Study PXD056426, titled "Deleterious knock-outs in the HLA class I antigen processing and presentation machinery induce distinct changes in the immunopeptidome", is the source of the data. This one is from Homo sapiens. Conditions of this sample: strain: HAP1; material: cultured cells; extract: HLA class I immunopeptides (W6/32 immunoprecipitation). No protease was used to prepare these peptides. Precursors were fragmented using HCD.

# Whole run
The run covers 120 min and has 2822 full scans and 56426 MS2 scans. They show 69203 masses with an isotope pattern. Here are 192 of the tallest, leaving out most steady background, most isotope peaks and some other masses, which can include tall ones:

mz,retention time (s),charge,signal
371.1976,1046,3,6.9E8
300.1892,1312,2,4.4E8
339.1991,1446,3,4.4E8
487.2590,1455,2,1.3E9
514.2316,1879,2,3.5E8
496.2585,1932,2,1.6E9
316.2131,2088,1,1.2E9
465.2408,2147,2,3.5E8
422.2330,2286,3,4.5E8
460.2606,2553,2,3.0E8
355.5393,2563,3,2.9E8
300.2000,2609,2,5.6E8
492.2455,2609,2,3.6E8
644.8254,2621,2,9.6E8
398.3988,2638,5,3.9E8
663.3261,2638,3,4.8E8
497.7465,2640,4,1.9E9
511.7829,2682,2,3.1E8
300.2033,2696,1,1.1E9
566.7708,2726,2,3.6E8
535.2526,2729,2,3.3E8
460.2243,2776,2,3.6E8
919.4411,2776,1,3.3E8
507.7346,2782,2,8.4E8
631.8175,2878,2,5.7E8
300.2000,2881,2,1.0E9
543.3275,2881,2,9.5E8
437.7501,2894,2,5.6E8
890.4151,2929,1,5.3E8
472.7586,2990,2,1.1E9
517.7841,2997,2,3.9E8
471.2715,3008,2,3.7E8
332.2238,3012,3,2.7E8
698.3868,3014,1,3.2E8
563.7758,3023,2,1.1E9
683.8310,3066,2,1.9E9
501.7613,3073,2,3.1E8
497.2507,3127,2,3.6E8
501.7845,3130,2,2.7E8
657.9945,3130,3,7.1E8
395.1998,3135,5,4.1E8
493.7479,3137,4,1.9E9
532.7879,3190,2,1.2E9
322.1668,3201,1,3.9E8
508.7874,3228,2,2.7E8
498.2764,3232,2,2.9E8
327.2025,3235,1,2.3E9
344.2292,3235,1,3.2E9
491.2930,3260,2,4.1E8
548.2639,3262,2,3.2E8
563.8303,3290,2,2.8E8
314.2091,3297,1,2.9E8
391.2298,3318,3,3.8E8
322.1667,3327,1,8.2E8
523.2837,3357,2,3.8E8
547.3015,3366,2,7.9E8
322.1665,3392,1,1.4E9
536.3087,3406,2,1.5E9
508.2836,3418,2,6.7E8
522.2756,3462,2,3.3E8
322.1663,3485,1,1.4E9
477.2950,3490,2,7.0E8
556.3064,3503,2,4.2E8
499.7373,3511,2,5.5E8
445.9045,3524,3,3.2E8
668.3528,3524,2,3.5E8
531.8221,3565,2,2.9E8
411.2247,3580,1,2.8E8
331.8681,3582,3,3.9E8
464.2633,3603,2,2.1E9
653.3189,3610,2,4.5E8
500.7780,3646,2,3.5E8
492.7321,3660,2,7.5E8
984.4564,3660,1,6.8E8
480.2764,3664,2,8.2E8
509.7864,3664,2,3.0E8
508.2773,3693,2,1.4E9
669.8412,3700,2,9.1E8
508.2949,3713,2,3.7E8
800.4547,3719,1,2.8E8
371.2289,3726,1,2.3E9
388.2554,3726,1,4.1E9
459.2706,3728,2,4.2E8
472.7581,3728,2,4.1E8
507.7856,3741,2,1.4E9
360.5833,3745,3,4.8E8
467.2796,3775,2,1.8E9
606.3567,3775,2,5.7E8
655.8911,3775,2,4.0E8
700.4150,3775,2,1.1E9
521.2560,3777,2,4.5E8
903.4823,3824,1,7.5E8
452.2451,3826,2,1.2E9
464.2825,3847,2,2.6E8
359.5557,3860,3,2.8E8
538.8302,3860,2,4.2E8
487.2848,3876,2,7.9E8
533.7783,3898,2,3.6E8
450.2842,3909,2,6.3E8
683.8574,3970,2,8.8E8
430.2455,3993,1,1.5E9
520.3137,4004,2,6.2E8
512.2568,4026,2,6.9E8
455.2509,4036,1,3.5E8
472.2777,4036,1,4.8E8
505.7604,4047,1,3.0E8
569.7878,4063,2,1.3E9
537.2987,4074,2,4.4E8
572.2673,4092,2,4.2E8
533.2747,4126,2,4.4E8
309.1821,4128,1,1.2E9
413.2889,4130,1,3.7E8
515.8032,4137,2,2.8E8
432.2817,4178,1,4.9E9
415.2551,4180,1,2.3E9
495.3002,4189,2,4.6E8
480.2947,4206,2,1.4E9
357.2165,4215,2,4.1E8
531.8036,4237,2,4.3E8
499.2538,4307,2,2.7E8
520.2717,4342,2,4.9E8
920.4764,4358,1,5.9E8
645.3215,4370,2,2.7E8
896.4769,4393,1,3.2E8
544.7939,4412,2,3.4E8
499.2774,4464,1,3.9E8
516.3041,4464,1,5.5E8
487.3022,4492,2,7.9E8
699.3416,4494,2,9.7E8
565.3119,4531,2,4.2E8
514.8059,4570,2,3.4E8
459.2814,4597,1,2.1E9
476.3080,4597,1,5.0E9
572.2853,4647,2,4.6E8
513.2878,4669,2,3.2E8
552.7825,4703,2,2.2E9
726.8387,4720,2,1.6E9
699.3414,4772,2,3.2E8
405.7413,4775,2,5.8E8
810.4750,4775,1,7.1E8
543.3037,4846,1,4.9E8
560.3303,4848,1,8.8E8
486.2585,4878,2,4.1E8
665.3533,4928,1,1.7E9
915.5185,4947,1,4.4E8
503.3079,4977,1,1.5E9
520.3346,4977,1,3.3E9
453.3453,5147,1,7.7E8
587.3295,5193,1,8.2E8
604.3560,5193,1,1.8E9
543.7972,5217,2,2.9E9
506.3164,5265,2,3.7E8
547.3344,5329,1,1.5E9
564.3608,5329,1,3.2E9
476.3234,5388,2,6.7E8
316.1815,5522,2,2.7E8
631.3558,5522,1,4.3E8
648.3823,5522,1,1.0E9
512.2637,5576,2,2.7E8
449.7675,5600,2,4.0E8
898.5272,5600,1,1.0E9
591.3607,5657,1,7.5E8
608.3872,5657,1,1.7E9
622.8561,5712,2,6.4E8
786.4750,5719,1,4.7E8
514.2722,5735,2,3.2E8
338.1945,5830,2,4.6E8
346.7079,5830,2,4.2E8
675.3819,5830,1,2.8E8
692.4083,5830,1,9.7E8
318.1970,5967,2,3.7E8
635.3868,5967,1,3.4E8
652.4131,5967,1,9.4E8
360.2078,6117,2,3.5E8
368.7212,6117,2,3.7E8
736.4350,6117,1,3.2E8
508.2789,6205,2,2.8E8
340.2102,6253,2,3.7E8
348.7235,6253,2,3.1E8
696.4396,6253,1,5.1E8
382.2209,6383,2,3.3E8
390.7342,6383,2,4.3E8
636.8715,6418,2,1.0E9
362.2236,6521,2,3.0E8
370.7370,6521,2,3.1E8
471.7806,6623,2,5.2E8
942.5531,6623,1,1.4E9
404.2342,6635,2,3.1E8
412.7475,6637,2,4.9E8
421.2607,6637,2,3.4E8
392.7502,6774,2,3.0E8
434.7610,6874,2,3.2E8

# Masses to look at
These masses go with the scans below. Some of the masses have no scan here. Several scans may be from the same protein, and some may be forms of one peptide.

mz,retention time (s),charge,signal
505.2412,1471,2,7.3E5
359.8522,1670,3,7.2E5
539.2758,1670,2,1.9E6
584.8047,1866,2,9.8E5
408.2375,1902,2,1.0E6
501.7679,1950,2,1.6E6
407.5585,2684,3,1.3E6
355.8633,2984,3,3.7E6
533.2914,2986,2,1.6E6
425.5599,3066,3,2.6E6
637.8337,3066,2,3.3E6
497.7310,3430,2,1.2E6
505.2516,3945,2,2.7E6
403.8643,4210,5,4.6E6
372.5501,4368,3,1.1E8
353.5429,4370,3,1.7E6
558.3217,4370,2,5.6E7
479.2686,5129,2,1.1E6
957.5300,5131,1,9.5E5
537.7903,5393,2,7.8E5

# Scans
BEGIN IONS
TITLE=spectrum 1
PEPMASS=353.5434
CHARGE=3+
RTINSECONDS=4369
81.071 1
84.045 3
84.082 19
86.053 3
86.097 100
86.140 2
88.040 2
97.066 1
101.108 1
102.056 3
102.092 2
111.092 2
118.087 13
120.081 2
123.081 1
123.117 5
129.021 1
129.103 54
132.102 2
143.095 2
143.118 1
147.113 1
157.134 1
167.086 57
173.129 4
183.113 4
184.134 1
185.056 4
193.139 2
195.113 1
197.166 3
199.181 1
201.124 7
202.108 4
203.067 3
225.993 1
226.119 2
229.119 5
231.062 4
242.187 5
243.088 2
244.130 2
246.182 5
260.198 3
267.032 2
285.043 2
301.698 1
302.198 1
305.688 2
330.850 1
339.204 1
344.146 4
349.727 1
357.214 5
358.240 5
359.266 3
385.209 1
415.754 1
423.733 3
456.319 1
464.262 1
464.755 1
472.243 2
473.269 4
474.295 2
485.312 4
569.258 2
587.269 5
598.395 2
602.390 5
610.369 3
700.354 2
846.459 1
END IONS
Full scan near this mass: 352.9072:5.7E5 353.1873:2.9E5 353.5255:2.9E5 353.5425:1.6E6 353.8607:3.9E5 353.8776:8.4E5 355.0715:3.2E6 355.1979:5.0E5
Ion assignments:
ion	m/z
y1	118.087
y2	246.182
y3	359.266
y4	474.295
y5	602.390
y5^2	301.698
y6^2	358.240
y7^2	415.754
y8^2	473.269
b2	229.119
b3	344.146
b6	700.354
y6-17^2	349.727
y8-18^2	464.262
y8-17^2	464.755
a2	201.124
internal DIK	357.214
internal DDIK	472.243
internal KDLK	485.312
imm. K-17	84.082
imm. L/I	86.097
imm. D	88.040
imm. K	101.108
Peptide candidates:
1. LDDIKDLKV	99%

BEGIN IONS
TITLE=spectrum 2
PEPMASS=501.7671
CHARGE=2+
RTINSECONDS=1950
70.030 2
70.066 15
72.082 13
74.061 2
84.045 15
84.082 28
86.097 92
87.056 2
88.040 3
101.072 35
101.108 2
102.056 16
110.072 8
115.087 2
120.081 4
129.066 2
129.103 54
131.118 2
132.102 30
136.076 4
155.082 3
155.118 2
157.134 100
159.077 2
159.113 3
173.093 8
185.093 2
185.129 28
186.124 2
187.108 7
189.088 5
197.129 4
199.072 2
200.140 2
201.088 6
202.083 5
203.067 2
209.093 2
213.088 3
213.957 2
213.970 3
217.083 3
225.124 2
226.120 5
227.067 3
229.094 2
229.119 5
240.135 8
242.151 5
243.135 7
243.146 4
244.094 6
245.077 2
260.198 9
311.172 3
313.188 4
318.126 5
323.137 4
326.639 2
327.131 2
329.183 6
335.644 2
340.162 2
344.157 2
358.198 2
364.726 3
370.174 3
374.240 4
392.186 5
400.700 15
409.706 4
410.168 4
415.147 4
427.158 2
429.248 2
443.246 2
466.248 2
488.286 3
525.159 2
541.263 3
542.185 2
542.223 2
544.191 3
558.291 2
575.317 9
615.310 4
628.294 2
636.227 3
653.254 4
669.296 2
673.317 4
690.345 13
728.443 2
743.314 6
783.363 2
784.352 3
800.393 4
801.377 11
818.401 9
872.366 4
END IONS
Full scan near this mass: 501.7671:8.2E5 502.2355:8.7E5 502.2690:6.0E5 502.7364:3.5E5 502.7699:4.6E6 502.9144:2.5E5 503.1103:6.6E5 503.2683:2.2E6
Ion assignments:
ion	m/z
y1	132.102
y2	260.198
y3	374.240
y4	488.286
y5	575.317
y6	690.345
y7	818.401
y7^2	409.706
y8^2	466.248
b2	185.129
b3	313.188
y5-17	558.291
y6-17	673.317
y7-18	800.393
y7-17	801.377
y7-18^2	400.700
a2	157.134
internal SN	202.083
internal DS	203.067
internal NN	229.094
internal LQ	242.151
internal NK	243.146
internal QD	244.094
imm. Q-17	84.045
imm. K-17	84.082
imm. L/I	86.097
imm. N	87.056
imm. D	88.040
imm. Q	101.072
imm. K	101.108
Peptide candidates:
1. ALQDSNNKL	99%

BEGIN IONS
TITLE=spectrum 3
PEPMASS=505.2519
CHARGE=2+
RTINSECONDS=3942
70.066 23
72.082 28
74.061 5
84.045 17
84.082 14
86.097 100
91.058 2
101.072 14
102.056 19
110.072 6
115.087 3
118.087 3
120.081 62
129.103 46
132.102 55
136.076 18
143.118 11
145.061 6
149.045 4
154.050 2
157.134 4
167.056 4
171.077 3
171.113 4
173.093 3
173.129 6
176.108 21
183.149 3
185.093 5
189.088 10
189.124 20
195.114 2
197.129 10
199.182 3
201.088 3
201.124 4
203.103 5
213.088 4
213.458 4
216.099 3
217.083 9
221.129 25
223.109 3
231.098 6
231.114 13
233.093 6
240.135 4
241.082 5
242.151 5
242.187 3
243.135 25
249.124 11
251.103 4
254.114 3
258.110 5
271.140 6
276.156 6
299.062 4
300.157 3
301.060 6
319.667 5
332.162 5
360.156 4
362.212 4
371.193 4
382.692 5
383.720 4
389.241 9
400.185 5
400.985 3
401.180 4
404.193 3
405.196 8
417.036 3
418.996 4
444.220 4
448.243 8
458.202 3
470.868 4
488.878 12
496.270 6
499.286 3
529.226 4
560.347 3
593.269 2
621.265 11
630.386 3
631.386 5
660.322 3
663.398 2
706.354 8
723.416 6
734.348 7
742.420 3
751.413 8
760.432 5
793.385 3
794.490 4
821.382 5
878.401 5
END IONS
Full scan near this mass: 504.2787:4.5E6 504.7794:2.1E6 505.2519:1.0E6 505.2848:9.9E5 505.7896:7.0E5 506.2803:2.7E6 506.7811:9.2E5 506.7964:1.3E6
Ion assignments:
ion	m/z
y1	132.102
y2	189.124
y3	276.156
y4	389.241
b3	401.180
b4	458.202
b5	621.265
b6	734.348
b7	821.382
b8	878.401
y2-18	171.113
a5	593.269
a6	706.354
a7	793.385
imm. E-18	84.045
imm. L/I	86.097
imm. E	102.056
imm. Y	136.076
Peptide candidates:
1. REDGYLSGL	98%

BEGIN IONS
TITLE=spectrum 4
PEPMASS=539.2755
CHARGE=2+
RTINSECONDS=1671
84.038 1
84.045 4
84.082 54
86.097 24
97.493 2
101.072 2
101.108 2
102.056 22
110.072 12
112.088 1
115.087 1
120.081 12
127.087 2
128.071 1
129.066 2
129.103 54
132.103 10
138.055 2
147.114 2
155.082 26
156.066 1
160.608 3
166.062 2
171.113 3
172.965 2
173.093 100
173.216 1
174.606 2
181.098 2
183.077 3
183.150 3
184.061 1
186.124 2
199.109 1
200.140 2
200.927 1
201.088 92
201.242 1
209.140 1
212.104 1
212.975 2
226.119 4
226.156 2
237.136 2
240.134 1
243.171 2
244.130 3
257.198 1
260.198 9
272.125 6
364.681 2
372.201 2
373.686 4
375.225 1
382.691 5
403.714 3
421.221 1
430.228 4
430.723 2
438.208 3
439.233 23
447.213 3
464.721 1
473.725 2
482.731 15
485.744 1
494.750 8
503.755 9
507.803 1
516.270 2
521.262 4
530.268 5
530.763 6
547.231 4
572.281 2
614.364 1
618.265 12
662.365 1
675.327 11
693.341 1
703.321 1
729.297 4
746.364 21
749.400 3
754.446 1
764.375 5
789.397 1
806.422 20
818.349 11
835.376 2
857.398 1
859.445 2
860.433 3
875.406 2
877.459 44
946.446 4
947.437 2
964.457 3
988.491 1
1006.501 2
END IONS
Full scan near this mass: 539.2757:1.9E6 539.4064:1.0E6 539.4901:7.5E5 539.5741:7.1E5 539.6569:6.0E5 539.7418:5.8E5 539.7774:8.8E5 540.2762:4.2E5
Ion assignments:
ion	m/z
y1	132.103
y2	260.198
y3	375.225
y5	662.365
y6	749.400
y7	806.422
y7^2	403.714
y8	877.459
y8^2	439.233
y9	1006.501
y9^2	503.755
b2	201.088
b3	272.125
b6	572.281
b7	703.321
b8	818.349
b9	946.446
b9^2	473.725
y2-17	243.171
y7-17	789.397
y8-18	859.445
y8-17	860.433
y8-18^2	430.228
y8-17^2	430.723
y9-18	988.491
y9-18^2	494.750
b2-18	183.077
b9-18^2	464.721
a2	173.093
a3	244.130
a7	675.327
prec-18^2	530.268
prec-17^2	530.763
internal AG-28	101.072
internal AG	129.066
internal AGSR	372.201
imm. E-18	84.045
imm. K-17	84.082
imm. L/I	86.097
imm. K	101.108
imm. E	102.056
imm. R-17	112.088
Peptide candidates:
1. AEAGSRMDKL	99%

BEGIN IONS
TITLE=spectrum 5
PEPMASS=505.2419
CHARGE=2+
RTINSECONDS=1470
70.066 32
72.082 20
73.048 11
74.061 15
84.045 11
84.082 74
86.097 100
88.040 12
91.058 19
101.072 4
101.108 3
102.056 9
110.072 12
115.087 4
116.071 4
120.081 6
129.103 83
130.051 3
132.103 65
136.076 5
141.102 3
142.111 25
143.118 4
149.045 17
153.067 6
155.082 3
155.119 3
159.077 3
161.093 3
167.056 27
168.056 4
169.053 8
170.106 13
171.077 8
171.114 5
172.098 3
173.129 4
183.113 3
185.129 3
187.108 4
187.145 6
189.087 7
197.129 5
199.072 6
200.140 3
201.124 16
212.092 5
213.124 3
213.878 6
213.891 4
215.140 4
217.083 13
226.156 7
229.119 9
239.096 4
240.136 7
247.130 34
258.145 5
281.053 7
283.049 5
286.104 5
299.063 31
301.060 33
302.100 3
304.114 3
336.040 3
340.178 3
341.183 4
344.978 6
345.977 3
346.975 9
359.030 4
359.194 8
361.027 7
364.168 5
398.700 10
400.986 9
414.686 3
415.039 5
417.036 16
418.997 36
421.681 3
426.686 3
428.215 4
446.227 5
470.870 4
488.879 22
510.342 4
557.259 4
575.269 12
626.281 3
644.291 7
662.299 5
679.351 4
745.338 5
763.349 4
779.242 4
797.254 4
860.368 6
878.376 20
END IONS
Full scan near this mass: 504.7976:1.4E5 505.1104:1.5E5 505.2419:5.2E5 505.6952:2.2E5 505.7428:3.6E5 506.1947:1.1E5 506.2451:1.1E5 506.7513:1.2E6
Ion assignments:
ion	m/z
y1	132.103
y2	247.130
b2	258.145
b3	359.194
b4	446.227
b5	575.269
b6	662.299
b7	763.349
b8	878.376
y2-18	229.119
b2-18	240.136
b3-18	341.183
b4-18	428.215
b5-18	557.259
b6-18	644.291
b7-18	745.338
b8-18	860.368
a1	101.108
internal SES-18	286.104
internal SES	304.114
imm. T	74.061
imm. E-18	84.045
imm. K-17	84.082
imm. L/I	86.097
imm. D	88.040
imm. E	102.056
Peptide candidates:
1. KETSESTDL	99%

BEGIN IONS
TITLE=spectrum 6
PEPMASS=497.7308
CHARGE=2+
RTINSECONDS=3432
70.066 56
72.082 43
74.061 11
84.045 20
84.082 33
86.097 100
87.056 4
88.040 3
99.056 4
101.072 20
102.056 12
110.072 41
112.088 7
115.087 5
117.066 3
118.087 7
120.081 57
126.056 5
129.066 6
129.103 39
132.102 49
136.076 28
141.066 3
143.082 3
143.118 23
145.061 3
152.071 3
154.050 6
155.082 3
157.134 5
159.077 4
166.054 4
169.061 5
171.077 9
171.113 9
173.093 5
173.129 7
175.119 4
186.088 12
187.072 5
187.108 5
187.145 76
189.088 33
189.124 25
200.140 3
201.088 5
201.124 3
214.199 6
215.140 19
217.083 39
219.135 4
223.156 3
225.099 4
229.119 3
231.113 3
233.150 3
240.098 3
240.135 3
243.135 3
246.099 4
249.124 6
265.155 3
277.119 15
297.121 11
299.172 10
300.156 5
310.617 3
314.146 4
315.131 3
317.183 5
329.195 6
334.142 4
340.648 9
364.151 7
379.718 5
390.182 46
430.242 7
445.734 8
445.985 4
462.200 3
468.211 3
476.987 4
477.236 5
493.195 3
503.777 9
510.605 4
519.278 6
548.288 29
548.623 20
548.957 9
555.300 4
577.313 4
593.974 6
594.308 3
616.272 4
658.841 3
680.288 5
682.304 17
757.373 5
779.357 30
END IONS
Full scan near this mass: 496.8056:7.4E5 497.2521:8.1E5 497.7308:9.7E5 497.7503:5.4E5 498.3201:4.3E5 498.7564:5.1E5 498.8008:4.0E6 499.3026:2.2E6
Ion assignments:
ion	m/z
y1	132.102
y2	189.124
y3	317.183
b2	217.083
b3	364.151
b4	493.195
y2-18	171.113
y3-18	299.172
y3-17	300.156
a2	189.088
internal EGQ-18	297.121
internal GQQ	314.146
internal EGQ	315.131
internal FEG	334.142
internal FEGQ	462.200
imm. E-18	84.045
imm. L/I	86.097
imm. Q	101.072
imm. E	102.056
imm. F	120.081
Peptide candidates:
1. SEFEGQQGL	99%

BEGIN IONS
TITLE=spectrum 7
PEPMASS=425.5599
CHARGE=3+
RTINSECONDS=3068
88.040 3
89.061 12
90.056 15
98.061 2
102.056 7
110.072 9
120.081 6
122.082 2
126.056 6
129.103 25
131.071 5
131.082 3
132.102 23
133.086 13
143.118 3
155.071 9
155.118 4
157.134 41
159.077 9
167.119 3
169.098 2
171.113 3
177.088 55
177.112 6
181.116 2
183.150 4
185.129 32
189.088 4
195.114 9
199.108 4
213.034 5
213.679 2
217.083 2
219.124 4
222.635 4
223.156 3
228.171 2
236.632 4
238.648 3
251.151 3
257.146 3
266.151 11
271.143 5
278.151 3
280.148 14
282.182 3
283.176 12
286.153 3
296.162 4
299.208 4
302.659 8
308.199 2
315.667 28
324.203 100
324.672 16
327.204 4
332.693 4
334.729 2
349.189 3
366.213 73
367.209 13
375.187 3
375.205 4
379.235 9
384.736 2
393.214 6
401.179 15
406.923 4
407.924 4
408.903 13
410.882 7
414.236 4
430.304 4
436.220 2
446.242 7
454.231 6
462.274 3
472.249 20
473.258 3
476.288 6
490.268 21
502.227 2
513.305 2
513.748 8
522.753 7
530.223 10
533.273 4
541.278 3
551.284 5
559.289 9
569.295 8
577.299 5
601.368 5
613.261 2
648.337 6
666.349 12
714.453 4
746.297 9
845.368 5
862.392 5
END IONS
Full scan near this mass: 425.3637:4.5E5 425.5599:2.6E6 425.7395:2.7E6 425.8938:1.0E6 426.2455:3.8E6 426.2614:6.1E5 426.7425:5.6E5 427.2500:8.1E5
Ion assignments:
ion	m/z
y1	132.102
y4	430.304
b2	286.153
b3	401.179
b4	530.223
b6	746.297
b7	845.368
b9^2	522.753
b5-18	613.261
b9-18^2	513.748
a4	502.227
imm. D	88.040
imm. E	102.056
Peptide candidates:
1. REDETDVKAVL	90%

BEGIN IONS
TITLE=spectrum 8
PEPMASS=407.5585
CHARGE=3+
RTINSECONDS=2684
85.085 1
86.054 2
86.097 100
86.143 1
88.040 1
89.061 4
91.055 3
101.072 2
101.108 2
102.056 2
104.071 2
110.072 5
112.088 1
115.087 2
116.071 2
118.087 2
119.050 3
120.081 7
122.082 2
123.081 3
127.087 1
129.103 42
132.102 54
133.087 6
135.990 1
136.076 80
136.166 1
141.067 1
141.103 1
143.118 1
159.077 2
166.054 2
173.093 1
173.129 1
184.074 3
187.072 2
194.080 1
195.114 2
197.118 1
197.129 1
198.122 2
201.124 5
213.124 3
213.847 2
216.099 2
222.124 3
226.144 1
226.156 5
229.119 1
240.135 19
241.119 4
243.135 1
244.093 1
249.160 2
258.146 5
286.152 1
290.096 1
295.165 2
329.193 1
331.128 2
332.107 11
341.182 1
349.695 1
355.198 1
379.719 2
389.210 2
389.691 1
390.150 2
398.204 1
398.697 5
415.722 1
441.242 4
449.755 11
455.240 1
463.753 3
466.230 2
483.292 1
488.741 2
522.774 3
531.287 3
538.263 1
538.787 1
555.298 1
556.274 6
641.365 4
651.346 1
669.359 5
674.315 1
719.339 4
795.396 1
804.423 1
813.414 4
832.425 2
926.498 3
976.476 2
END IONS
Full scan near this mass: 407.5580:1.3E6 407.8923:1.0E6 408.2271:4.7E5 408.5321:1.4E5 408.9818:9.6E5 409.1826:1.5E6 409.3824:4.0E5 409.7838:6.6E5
Ion assignments:
ion	m/z
y1	132.102
y2	295.165
y5	651.346
b2	258.146
b3	355.198
b4	483.292
b6^2	349.695
b7	813.414
b8	926.498
b8^2	463.753
y9-17^2	538.263
b2-18	240.135
b2-17	241.119
b6-17^2	341.182
b7-18	795.396
b7-18^2	398.204
b7-17^2	398.697
b8-17^2	455.240
a1	101.108
internal DI-28	201.124
internal SQ	216.099
internal PK	226.156
internal DI	229.119
internal QD	244.093
internal SQD	331.128
internal PKSQD	556.274
internal PKSQDI	669.359
imm. L/I	86.097
imm. D	88.040
imm. Q	101.072
imm. E	102.056
imm. Y	136.076
Peptide candidates:
1. KEPKSQDIYL	99%

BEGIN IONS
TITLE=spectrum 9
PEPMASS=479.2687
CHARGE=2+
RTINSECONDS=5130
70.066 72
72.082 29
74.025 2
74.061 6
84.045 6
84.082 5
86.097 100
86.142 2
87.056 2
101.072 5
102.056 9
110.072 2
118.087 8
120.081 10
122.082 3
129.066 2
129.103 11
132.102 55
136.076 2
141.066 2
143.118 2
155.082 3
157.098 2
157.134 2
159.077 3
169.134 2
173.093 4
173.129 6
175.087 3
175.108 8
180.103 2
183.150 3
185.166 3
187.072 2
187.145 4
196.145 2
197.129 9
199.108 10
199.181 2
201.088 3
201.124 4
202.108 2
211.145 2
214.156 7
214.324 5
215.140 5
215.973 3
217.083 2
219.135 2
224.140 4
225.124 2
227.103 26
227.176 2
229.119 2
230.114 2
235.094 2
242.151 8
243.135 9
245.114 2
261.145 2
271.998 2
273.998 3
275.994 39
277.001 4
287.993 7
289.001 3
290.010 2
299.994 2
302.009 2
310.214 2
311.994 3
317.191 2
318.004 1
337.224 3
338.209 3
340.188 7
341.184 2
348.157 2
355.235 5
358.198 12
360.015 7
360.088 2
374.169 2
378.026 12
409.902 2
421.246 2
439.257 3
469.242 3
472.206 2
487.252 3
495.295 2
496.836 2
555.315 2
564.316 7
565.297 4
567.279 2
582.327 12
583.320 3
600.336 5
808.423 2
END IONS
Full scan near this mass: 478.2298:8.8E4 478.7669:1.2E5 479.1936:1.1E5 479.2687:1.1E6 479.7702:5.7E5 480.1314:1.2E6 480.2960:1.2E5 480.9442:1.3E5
Ion assignments:
ion	m/z
y1	132.102
y2	261.145
y3	358.198
b2	242.151
b3	355.235
b6	600.336
y2-18	243.135
y3-18	340.188
b2-18	224.140
b2-17	225.124
b3-18	337.224
b3-17	338.209
b4-17	439.257
b5-18	495.295
b6-18	582.327
b8-18	808.423
a1	101.072
a2	214.156
internal TG-18	141.066
internal TG	159.077
internal LT-28	187.145
internal LT-18	197.129
internal PE-28	199.108
internal LL-28	199.181
internal LT	215.140
internal PE	227.103
internal LL	227.176
imm. P	70.066
imm. T	74.061
imm. E-18	84.045
imm. L/I	86.097
imm. E	102.056
Peptide candidates:
1. QLLTGSPEL	99%

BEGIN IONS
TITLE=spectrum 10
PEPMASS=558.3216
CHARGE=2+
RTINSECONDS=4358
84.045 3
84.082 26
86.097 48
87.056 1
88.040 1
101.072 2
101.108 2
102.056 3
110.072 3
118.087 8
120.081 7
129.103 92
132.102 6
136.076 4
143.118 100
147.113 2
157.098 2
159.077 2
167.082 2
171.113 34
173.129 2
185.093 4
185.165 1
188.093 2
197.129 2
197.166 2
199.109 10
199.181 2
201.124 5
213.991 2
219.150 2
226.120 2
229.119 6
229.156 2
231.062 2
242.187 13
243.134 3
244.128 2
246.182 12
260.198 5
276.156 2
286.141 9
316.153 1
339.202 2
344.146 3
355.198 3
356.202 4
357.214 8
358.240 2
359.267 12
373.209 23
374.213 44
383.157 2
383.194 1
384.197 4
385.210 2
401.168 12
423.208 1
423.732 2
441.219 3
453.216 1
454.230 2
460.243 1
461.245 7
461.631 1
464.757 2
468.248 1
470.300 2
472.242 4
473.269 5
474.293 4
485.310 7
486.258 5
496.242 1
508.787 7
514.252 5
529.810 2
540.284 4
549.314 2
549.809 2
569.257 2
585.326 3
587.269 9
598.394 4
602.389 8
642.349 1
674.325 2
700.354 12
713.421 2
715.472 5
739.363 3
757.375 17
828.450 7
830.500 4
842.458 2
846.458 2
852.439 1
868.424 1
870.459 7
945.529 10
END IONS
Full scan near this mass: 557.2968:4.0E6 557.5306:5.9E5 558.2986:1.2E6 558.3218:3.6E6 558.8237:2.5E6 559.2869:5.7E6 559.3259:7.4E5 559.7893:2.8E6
Against scan 1, this peptide measures about 57.02 Da heavier. Recurring here: scan 1's y1, y2, y3, y4, y5, y6^2 and y8^2. Moved by the same mass: that scan's b2 to 286.141 (b3 here), b3 to 401.168 (b4 here), b6 to 757.375 (b7 here).
Ion assignments:
ion	m/z
y1	118.087
y2	246.182
y3	359.267
y4	474.293
y5	602.389
y6	715.472
y6^2	358.240
y7	830.500
y8	945.529
y8^2	473.269
y9^2	529.810
b2	171.113
b3	286.141
b4	401.168
b5	514.252
b6	642.349
b7	757.375
b8	870.459
y2-17	229.156
y8-17^2	464.757
b4-18	383.157
b5-18	496.242
b7-18	739.363
a2	143.118
a5	486.258
prec-18^2	549.314
prec-17^2	549.809
internal LD-28	201.124
internal LD	229.119
internal DD	231.062
internal IK	242.187
internal KD	244.128
internal LDD	344.146
internal DIK	357.214
internal IKDL	470.300
internal DDIK	472.242
internal KDLK	485.310
imm. K-17	84.082
imm. L/I	86.097
imm. D	88.040
imm. K	101.108
Peptide candidates:
1. GLDDIKDLKV	99%

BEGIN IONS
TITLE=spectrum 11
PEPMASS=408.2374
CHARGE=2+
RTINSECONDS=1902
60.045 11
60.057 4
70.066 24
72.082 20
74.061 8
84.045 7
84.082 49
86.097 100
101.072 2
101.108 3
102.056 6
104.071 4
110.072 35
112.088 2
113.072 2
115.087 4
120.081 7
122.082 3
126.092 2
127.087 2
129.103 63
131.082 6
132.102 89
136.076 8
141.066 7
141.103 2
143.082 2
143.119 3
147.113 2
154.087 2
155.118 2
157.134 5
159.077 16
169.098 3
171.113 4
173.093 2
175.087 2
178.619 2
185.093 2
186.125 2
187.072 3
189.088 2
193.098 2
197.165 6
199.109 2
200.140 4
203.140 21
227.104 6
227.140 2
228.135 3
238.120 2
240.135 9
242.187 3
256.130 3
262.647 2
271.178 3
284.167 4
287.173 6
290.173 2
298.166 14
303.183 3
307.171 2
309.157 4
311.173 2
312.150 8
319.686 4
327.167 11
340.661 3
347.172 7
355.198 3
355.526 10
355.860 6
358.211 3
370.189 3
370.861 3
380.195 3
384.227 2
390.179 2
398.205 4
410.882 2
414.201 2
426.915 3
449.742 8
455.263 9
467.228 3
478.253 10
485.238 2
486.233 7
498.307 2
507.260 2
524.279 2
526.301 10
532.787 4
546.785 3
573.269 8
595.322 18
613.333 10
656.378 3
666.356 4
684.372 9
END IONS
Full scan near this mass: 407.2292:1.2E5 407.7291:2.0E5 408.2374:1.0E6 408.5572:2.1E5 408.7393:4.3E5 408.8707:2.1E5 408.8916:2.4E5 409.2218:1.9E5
Ion assignments:
ion	m/z
y1	132.102
y2	203.140
y3	290.173
b2	200.140
b3	287.173
b4	384.227
b5	455.263
b5^2	228.135
b6	526.301
b7	613.333
b7^2	307.171
b8	684.372
b7-18	595.322
b7-18^2	298.166
b8-18	666.356
a1	101.108
a6	498.307
a8	656.378
internal AA-28	115.087
internal AS-28	131.082
internal AS-18	141.066
internal PA-28	141.103
internal AA	143.082
internal AS	159.077
internal PA	169.098
internal SP	185.093
internal ASP-18	238.120
internal PAA	240.135
internal ASP	256.130
internal ASPA	327.167
internal PAASA	398.205
imm. S	60.045
imm. P	70.066
imm. K-17	84.082
imm. L/I	86.097
Peptide candidates:
1. KASPAASAL	99%

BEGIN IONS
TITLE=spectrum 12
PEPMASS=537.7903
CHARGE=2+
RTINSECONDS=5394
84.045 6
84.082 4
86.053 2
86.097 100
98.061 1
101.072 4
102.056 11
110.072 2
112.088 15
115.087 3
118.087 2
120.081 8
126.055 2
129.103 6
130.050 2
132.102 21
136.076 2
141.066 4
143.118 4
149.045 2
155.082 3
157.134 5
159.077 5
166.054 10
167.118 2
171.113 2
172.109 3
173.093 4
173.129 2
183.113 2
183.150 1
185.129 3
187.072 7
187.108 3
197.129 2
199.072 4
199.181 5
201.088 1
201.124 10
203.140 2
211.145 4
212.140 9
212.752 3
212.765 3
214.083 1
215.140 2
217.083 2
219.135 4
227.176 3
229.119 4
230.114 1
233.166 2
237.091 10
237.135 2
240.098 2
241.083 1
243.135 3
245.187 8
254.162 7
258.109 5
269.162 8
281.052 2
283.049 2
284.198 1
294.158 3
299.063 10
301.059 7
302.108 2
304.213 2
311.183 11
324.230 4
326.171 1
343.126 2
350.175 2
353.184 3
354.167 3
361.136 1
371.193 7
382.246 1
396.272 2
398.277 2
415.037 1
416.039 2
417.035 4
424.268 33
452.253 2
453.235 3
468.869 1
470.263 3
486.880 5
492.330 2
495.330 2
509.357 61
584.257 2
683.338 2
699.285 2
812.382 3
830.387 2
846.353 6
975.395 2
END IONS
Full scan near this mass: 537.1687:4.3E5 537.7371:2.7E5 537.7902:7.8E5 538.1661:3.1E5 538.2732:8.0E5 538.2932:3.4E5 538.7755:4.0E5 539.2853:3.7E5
Ion assignments:
ion	m/z
y1	132.102
y2	245.187
b2	258.109
b3	371.193
b4	470.263
b8	830.387
y2-18	227.176
b2-18	240.098
b2-17	241.083
b3-18	353.184
b3-17	354.167
b4-18	452.253
b4-17	453.235
b7-18	683.338
b8-18	812.382
a1	101.072
a2	230.114
internal SGSE	361.136
imm. E-18	84.045
imm. L/I	86.097
imm. E	102.056
Peptide candidates:
1. QELVSGSELL	99%

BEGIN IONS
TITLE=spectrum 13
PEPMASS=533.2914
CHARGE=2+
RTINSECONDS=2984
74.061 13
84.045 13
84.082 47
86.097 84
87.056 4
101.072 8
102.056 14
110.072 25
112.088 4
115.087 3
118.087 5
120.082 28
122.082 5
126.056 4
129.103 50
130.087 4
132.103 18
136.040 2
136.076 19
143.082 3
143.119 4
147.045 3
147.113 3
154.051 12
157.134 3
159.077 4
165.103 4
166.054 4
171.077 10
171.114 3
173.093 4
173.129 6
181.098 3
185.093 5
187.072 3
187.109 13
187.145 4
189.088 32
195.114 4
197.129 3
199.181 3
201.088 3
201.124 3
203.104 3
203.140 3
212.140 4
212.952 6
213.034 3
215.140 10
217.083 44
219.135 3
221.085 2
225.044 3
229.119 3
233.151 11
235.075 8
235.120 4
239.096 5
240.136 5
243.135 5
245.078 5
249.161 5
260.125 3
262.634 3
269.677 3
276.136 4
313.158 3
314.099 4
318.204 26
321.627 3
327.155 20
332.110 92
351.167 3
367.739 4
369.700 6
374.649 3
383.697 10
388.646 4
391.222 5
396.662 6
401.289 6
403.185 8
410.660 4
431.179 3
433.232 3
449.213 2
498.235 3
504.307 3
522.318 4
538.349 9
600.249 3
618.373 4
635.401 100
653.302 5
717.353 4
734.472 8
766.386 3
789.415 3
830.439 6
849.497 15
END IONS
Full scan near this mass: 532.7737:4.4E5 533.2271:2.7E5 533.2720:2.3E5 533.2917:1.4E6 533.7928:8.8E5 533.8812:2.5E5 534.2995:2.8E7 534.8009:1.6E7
Ion assignments:
ion	m/z
y1	132.103
y3	401.289
y4	538.349
y4^2	269.677
y5	635.401
y5^2	318.204
y6	734.472
y6^2	367.739
y7	849.497
b2	217.083
b3	332.110
b4	431.179
y5-17	618.373
b3-18	314.099
a2	189.088
a4	403.185
internal VP	197.129
internal PH	235.120
internal ED	245.078
internal PHR	391.222
internal DVPH	449.213
internal PHRL	504.307
imm. E-18	84.045
imm. L/I	86.097
imm. E	102.056
imm. H	110.072
imm. R-17	112.088
Peptide candidates:
1. SEDVPHRLL	99%

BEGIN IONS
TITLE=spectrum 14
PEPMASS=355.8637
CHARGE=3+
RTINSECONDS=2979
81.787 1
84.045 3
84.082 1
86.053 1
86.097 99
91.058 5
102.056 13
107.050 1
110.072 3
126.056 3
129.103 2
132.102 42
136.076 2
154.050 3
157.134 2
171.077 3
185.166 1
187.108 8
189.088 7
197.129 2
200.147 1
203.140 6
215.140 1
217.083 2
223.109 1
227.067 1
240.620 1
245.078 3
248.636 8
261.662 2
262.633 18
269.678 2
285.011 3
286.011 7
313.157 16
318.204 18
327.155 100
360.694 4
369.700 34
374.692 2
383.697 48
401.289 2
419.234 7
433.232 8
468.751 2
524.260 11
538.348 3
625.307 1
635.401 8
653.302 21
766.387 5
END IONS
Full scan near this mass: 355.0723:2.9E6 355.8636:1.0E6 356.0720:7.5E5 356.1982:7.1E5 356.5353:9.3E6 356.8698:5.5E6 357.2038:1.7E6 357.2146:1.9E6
Same neutral mass as scan 13, in a different charge state and at about the same time. Shared peaks include scan 13's b2, y1, y3, y4, y4^2, y5 and y5^2.
Ion assignments:
ion	m/z
y1	132.102
y3	401.289
y4	538.348
y4^2	269.678
y5	635.401
y5^2	318.204
b2	217.083
a2	189.088
imm. E-18	84.045
imm. L/I	86.097
imm. E	102.056
imm. H	110.072
Peptide candidates:
1. SEDVPHRLL	99%

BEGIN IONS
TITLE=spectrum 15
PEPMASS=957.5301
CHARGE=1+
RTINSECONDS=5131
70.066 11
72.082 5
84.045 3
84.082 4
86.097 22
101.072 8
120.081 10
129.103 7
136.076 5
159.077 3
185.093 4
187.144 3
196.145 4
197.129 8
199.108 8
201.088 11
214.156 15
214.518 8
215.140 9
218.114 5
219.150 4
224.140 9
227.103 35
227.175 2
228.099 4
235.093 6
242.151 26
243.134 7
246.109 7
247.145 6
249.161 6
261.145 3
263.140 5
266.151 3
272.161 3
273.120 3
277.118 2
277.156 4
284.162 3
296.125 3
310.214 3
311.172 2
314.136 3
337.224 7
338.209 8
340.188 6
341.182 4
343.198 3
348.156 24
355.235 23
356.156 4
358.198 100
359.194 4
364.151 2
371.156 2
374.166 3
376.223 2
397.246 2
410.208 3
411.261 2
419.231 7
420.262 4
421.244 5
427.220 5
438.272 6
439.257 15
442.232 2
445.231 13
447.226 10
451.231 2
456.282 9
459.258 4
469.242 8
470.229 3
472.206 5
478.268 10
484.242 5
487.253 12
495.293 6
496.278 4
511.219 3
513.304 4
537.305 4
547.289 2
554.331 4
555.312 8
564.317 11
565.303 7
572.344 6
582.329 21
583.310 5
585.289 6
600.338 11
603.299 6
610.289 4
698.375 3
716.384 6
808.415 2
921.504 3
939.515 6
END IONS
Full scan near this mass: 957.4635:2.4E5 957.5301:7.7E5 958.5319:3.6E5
Same neutral mass as scan 9, in a different charge state and at about the same time. Recurring here: scan 9's b2, b3, b6, y2 and y3.
Ion assignments:
ion	m/z
y2	261.145
y3	358.198
y4	445.231
y6	603.299
y7	716.384
b2	242.151
b3	355.235
b4	456.282
b5	513.304
b6	600.338
y2-18	243.134
y3-18	340.188
y4-18	427.220
y5-18	484.242
y6-18	585.289
y7-18	698.375
b4-18	438.272
b4-17	439.257
b5-18	495.293
b5-17	496.278
b6-18	582.329
b6-17	583.310
b8-18	808.415
a1	101.072
a2	214.156
a6	572.344
prec-18	939.515
internal TG	159.077
internal SP	185.093
internal LT-28	187.144
internal LT-18	197.129
internal PE-28	199.108
internal LT	215.140
internal PE	227.103
internal LL	227.175
internal TGS-18	228.099
internal TGS	246.109
internal LTG	272.161
internal SPE-18	296.125
internal SPE	314.136
internal LTGS	359.194
internal GSPE	371.156
imm. P	70.066
imm. E-18	84.045
imm. L/I	86.097
Peptide candidates:
1. QLLTGSPEL	99%

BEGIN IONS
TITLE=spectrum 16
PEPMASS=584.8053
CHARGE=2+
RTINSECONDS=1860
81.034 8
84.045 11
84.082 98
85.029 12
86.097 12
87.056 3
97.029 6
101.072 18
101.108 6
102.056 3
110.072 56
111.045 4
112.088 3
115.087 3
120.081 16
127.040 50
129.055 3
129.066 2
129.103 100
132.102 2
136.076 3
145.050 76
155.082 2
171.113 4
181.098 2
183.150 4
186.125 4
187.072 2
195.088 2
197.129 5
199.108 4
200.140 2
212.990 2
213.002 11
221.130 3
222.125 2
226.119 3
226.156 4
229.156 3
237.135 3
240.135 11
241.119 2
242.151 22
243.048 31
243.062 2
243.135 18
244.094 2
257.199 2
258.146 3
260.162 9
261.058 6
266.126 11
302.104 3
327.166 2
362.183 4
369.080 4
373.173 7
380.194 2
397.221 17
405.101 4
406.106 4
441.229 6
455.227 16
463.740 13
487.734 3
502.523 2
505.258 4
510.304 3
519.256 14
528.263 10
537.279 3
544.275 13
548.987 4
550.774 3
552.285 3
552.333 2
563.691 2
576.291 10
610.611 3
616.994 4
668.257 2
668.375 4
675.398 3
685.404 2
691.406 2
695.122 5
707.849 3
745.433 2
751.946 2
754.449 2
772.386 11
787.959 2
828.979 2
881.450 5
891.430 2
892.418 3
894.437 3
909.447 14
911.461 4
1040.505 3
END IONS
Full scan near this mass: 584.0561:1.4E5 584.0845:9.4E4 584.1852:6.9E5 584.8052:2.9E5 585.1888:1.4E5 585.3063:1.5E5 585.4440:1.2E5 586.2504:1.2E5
Ion assignments:
ion	m/z
y1	132.102
y2	260.162
y3	397.221
y4	510.304
y6	668.375
y8	911.461
y9	1040.505
b2	258.146
b3	373.173
b7	772.386
b8	909.447
b8^2	455.227
b9^2	519.256
y2-18	242.151
y2-17	243.135
y3-17	380.194
y8-17	894.437
b2-18	240.135
b2-17	241.119
b8-18	891.430
b8-17	892.418
a1	101.108
a8	881.450
prec-17^2	576.291
imm. E-18	84.045
imm. K-17	84.082
imm. L/I	86.097
imm. Q	101.072
imm. E	102.056
imm. H	110.072
Peptide candidates:
1. KEDQGTIHQL	99%

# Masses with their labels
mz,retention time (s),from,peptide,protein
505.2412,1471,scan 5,KETSESTDL,ATR
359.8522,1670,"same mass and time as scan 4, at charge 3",AEAGSRMDKL,CTNNA1 (or a close relative)
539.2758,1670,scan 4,AEAGSRMDKL,CTNNA1 (or a close relative)
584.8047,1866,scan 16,KEDQGTIHQL,SIN3B
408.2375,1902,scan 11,KASPAASAL,ATR
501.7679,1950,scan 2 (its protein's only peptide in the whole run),ALQDSNNKL,HOMER3 (rests on one peptide)
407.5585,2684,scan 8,KEPKSQDIYL,RPL18
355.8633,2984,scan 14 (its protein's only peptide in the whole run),SEDVPHRLL,INTS6 (rests on one peptide)
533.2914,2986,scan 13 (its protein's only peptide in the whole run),SEDVPHRLL,INTS6 (rests on one peptide)
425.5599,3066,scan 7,REDETDVKAVL,ATR
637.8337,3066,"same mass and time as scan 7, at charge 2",REDETDVKAVL,ATR
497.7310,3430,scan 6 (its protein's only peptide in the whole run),SEFEGQQGL,ZNF540 (rests on one peptide)
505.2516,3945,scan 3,REDGYLSGL,ITPKB
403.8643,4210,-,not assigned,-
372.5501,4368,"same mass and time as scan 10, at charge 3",GLDDIKDLKV,MOV10
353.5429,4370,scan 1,LDDIKDLKV,MOV10
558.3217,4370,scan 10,GLDDIKDLKV,MOV10
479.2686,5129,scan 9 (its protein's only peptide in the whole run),QLLTGSPEL,DCPS (rests on one peptide)
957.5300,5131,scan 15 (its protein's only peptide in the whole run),QLLTGSPEL,DCPS (rests on one peptide)
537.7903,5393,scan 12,QELVSGSELL,SIN3B

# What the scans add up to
- Scans 1 and 10: 2 peptides of Helicase MOV-10 (MOV10, Q9HCE1). These scans cover residues 853-862 of its 1003 residues.
- Scans 5, 7 and 11: 3 peptides of Serine/threonine-protein kinase ATR (ATR, Q13535). These scans cover residues 796-806, 1005-1013 and 1273-1281 of its 2644 residues.
- Scans 12 and 16: 2 peptides of Paired amphipathic helix protein Sin3b (SIN3B, O75182). These scans cover residues 336-345 and 681-690 of its 1162 residues.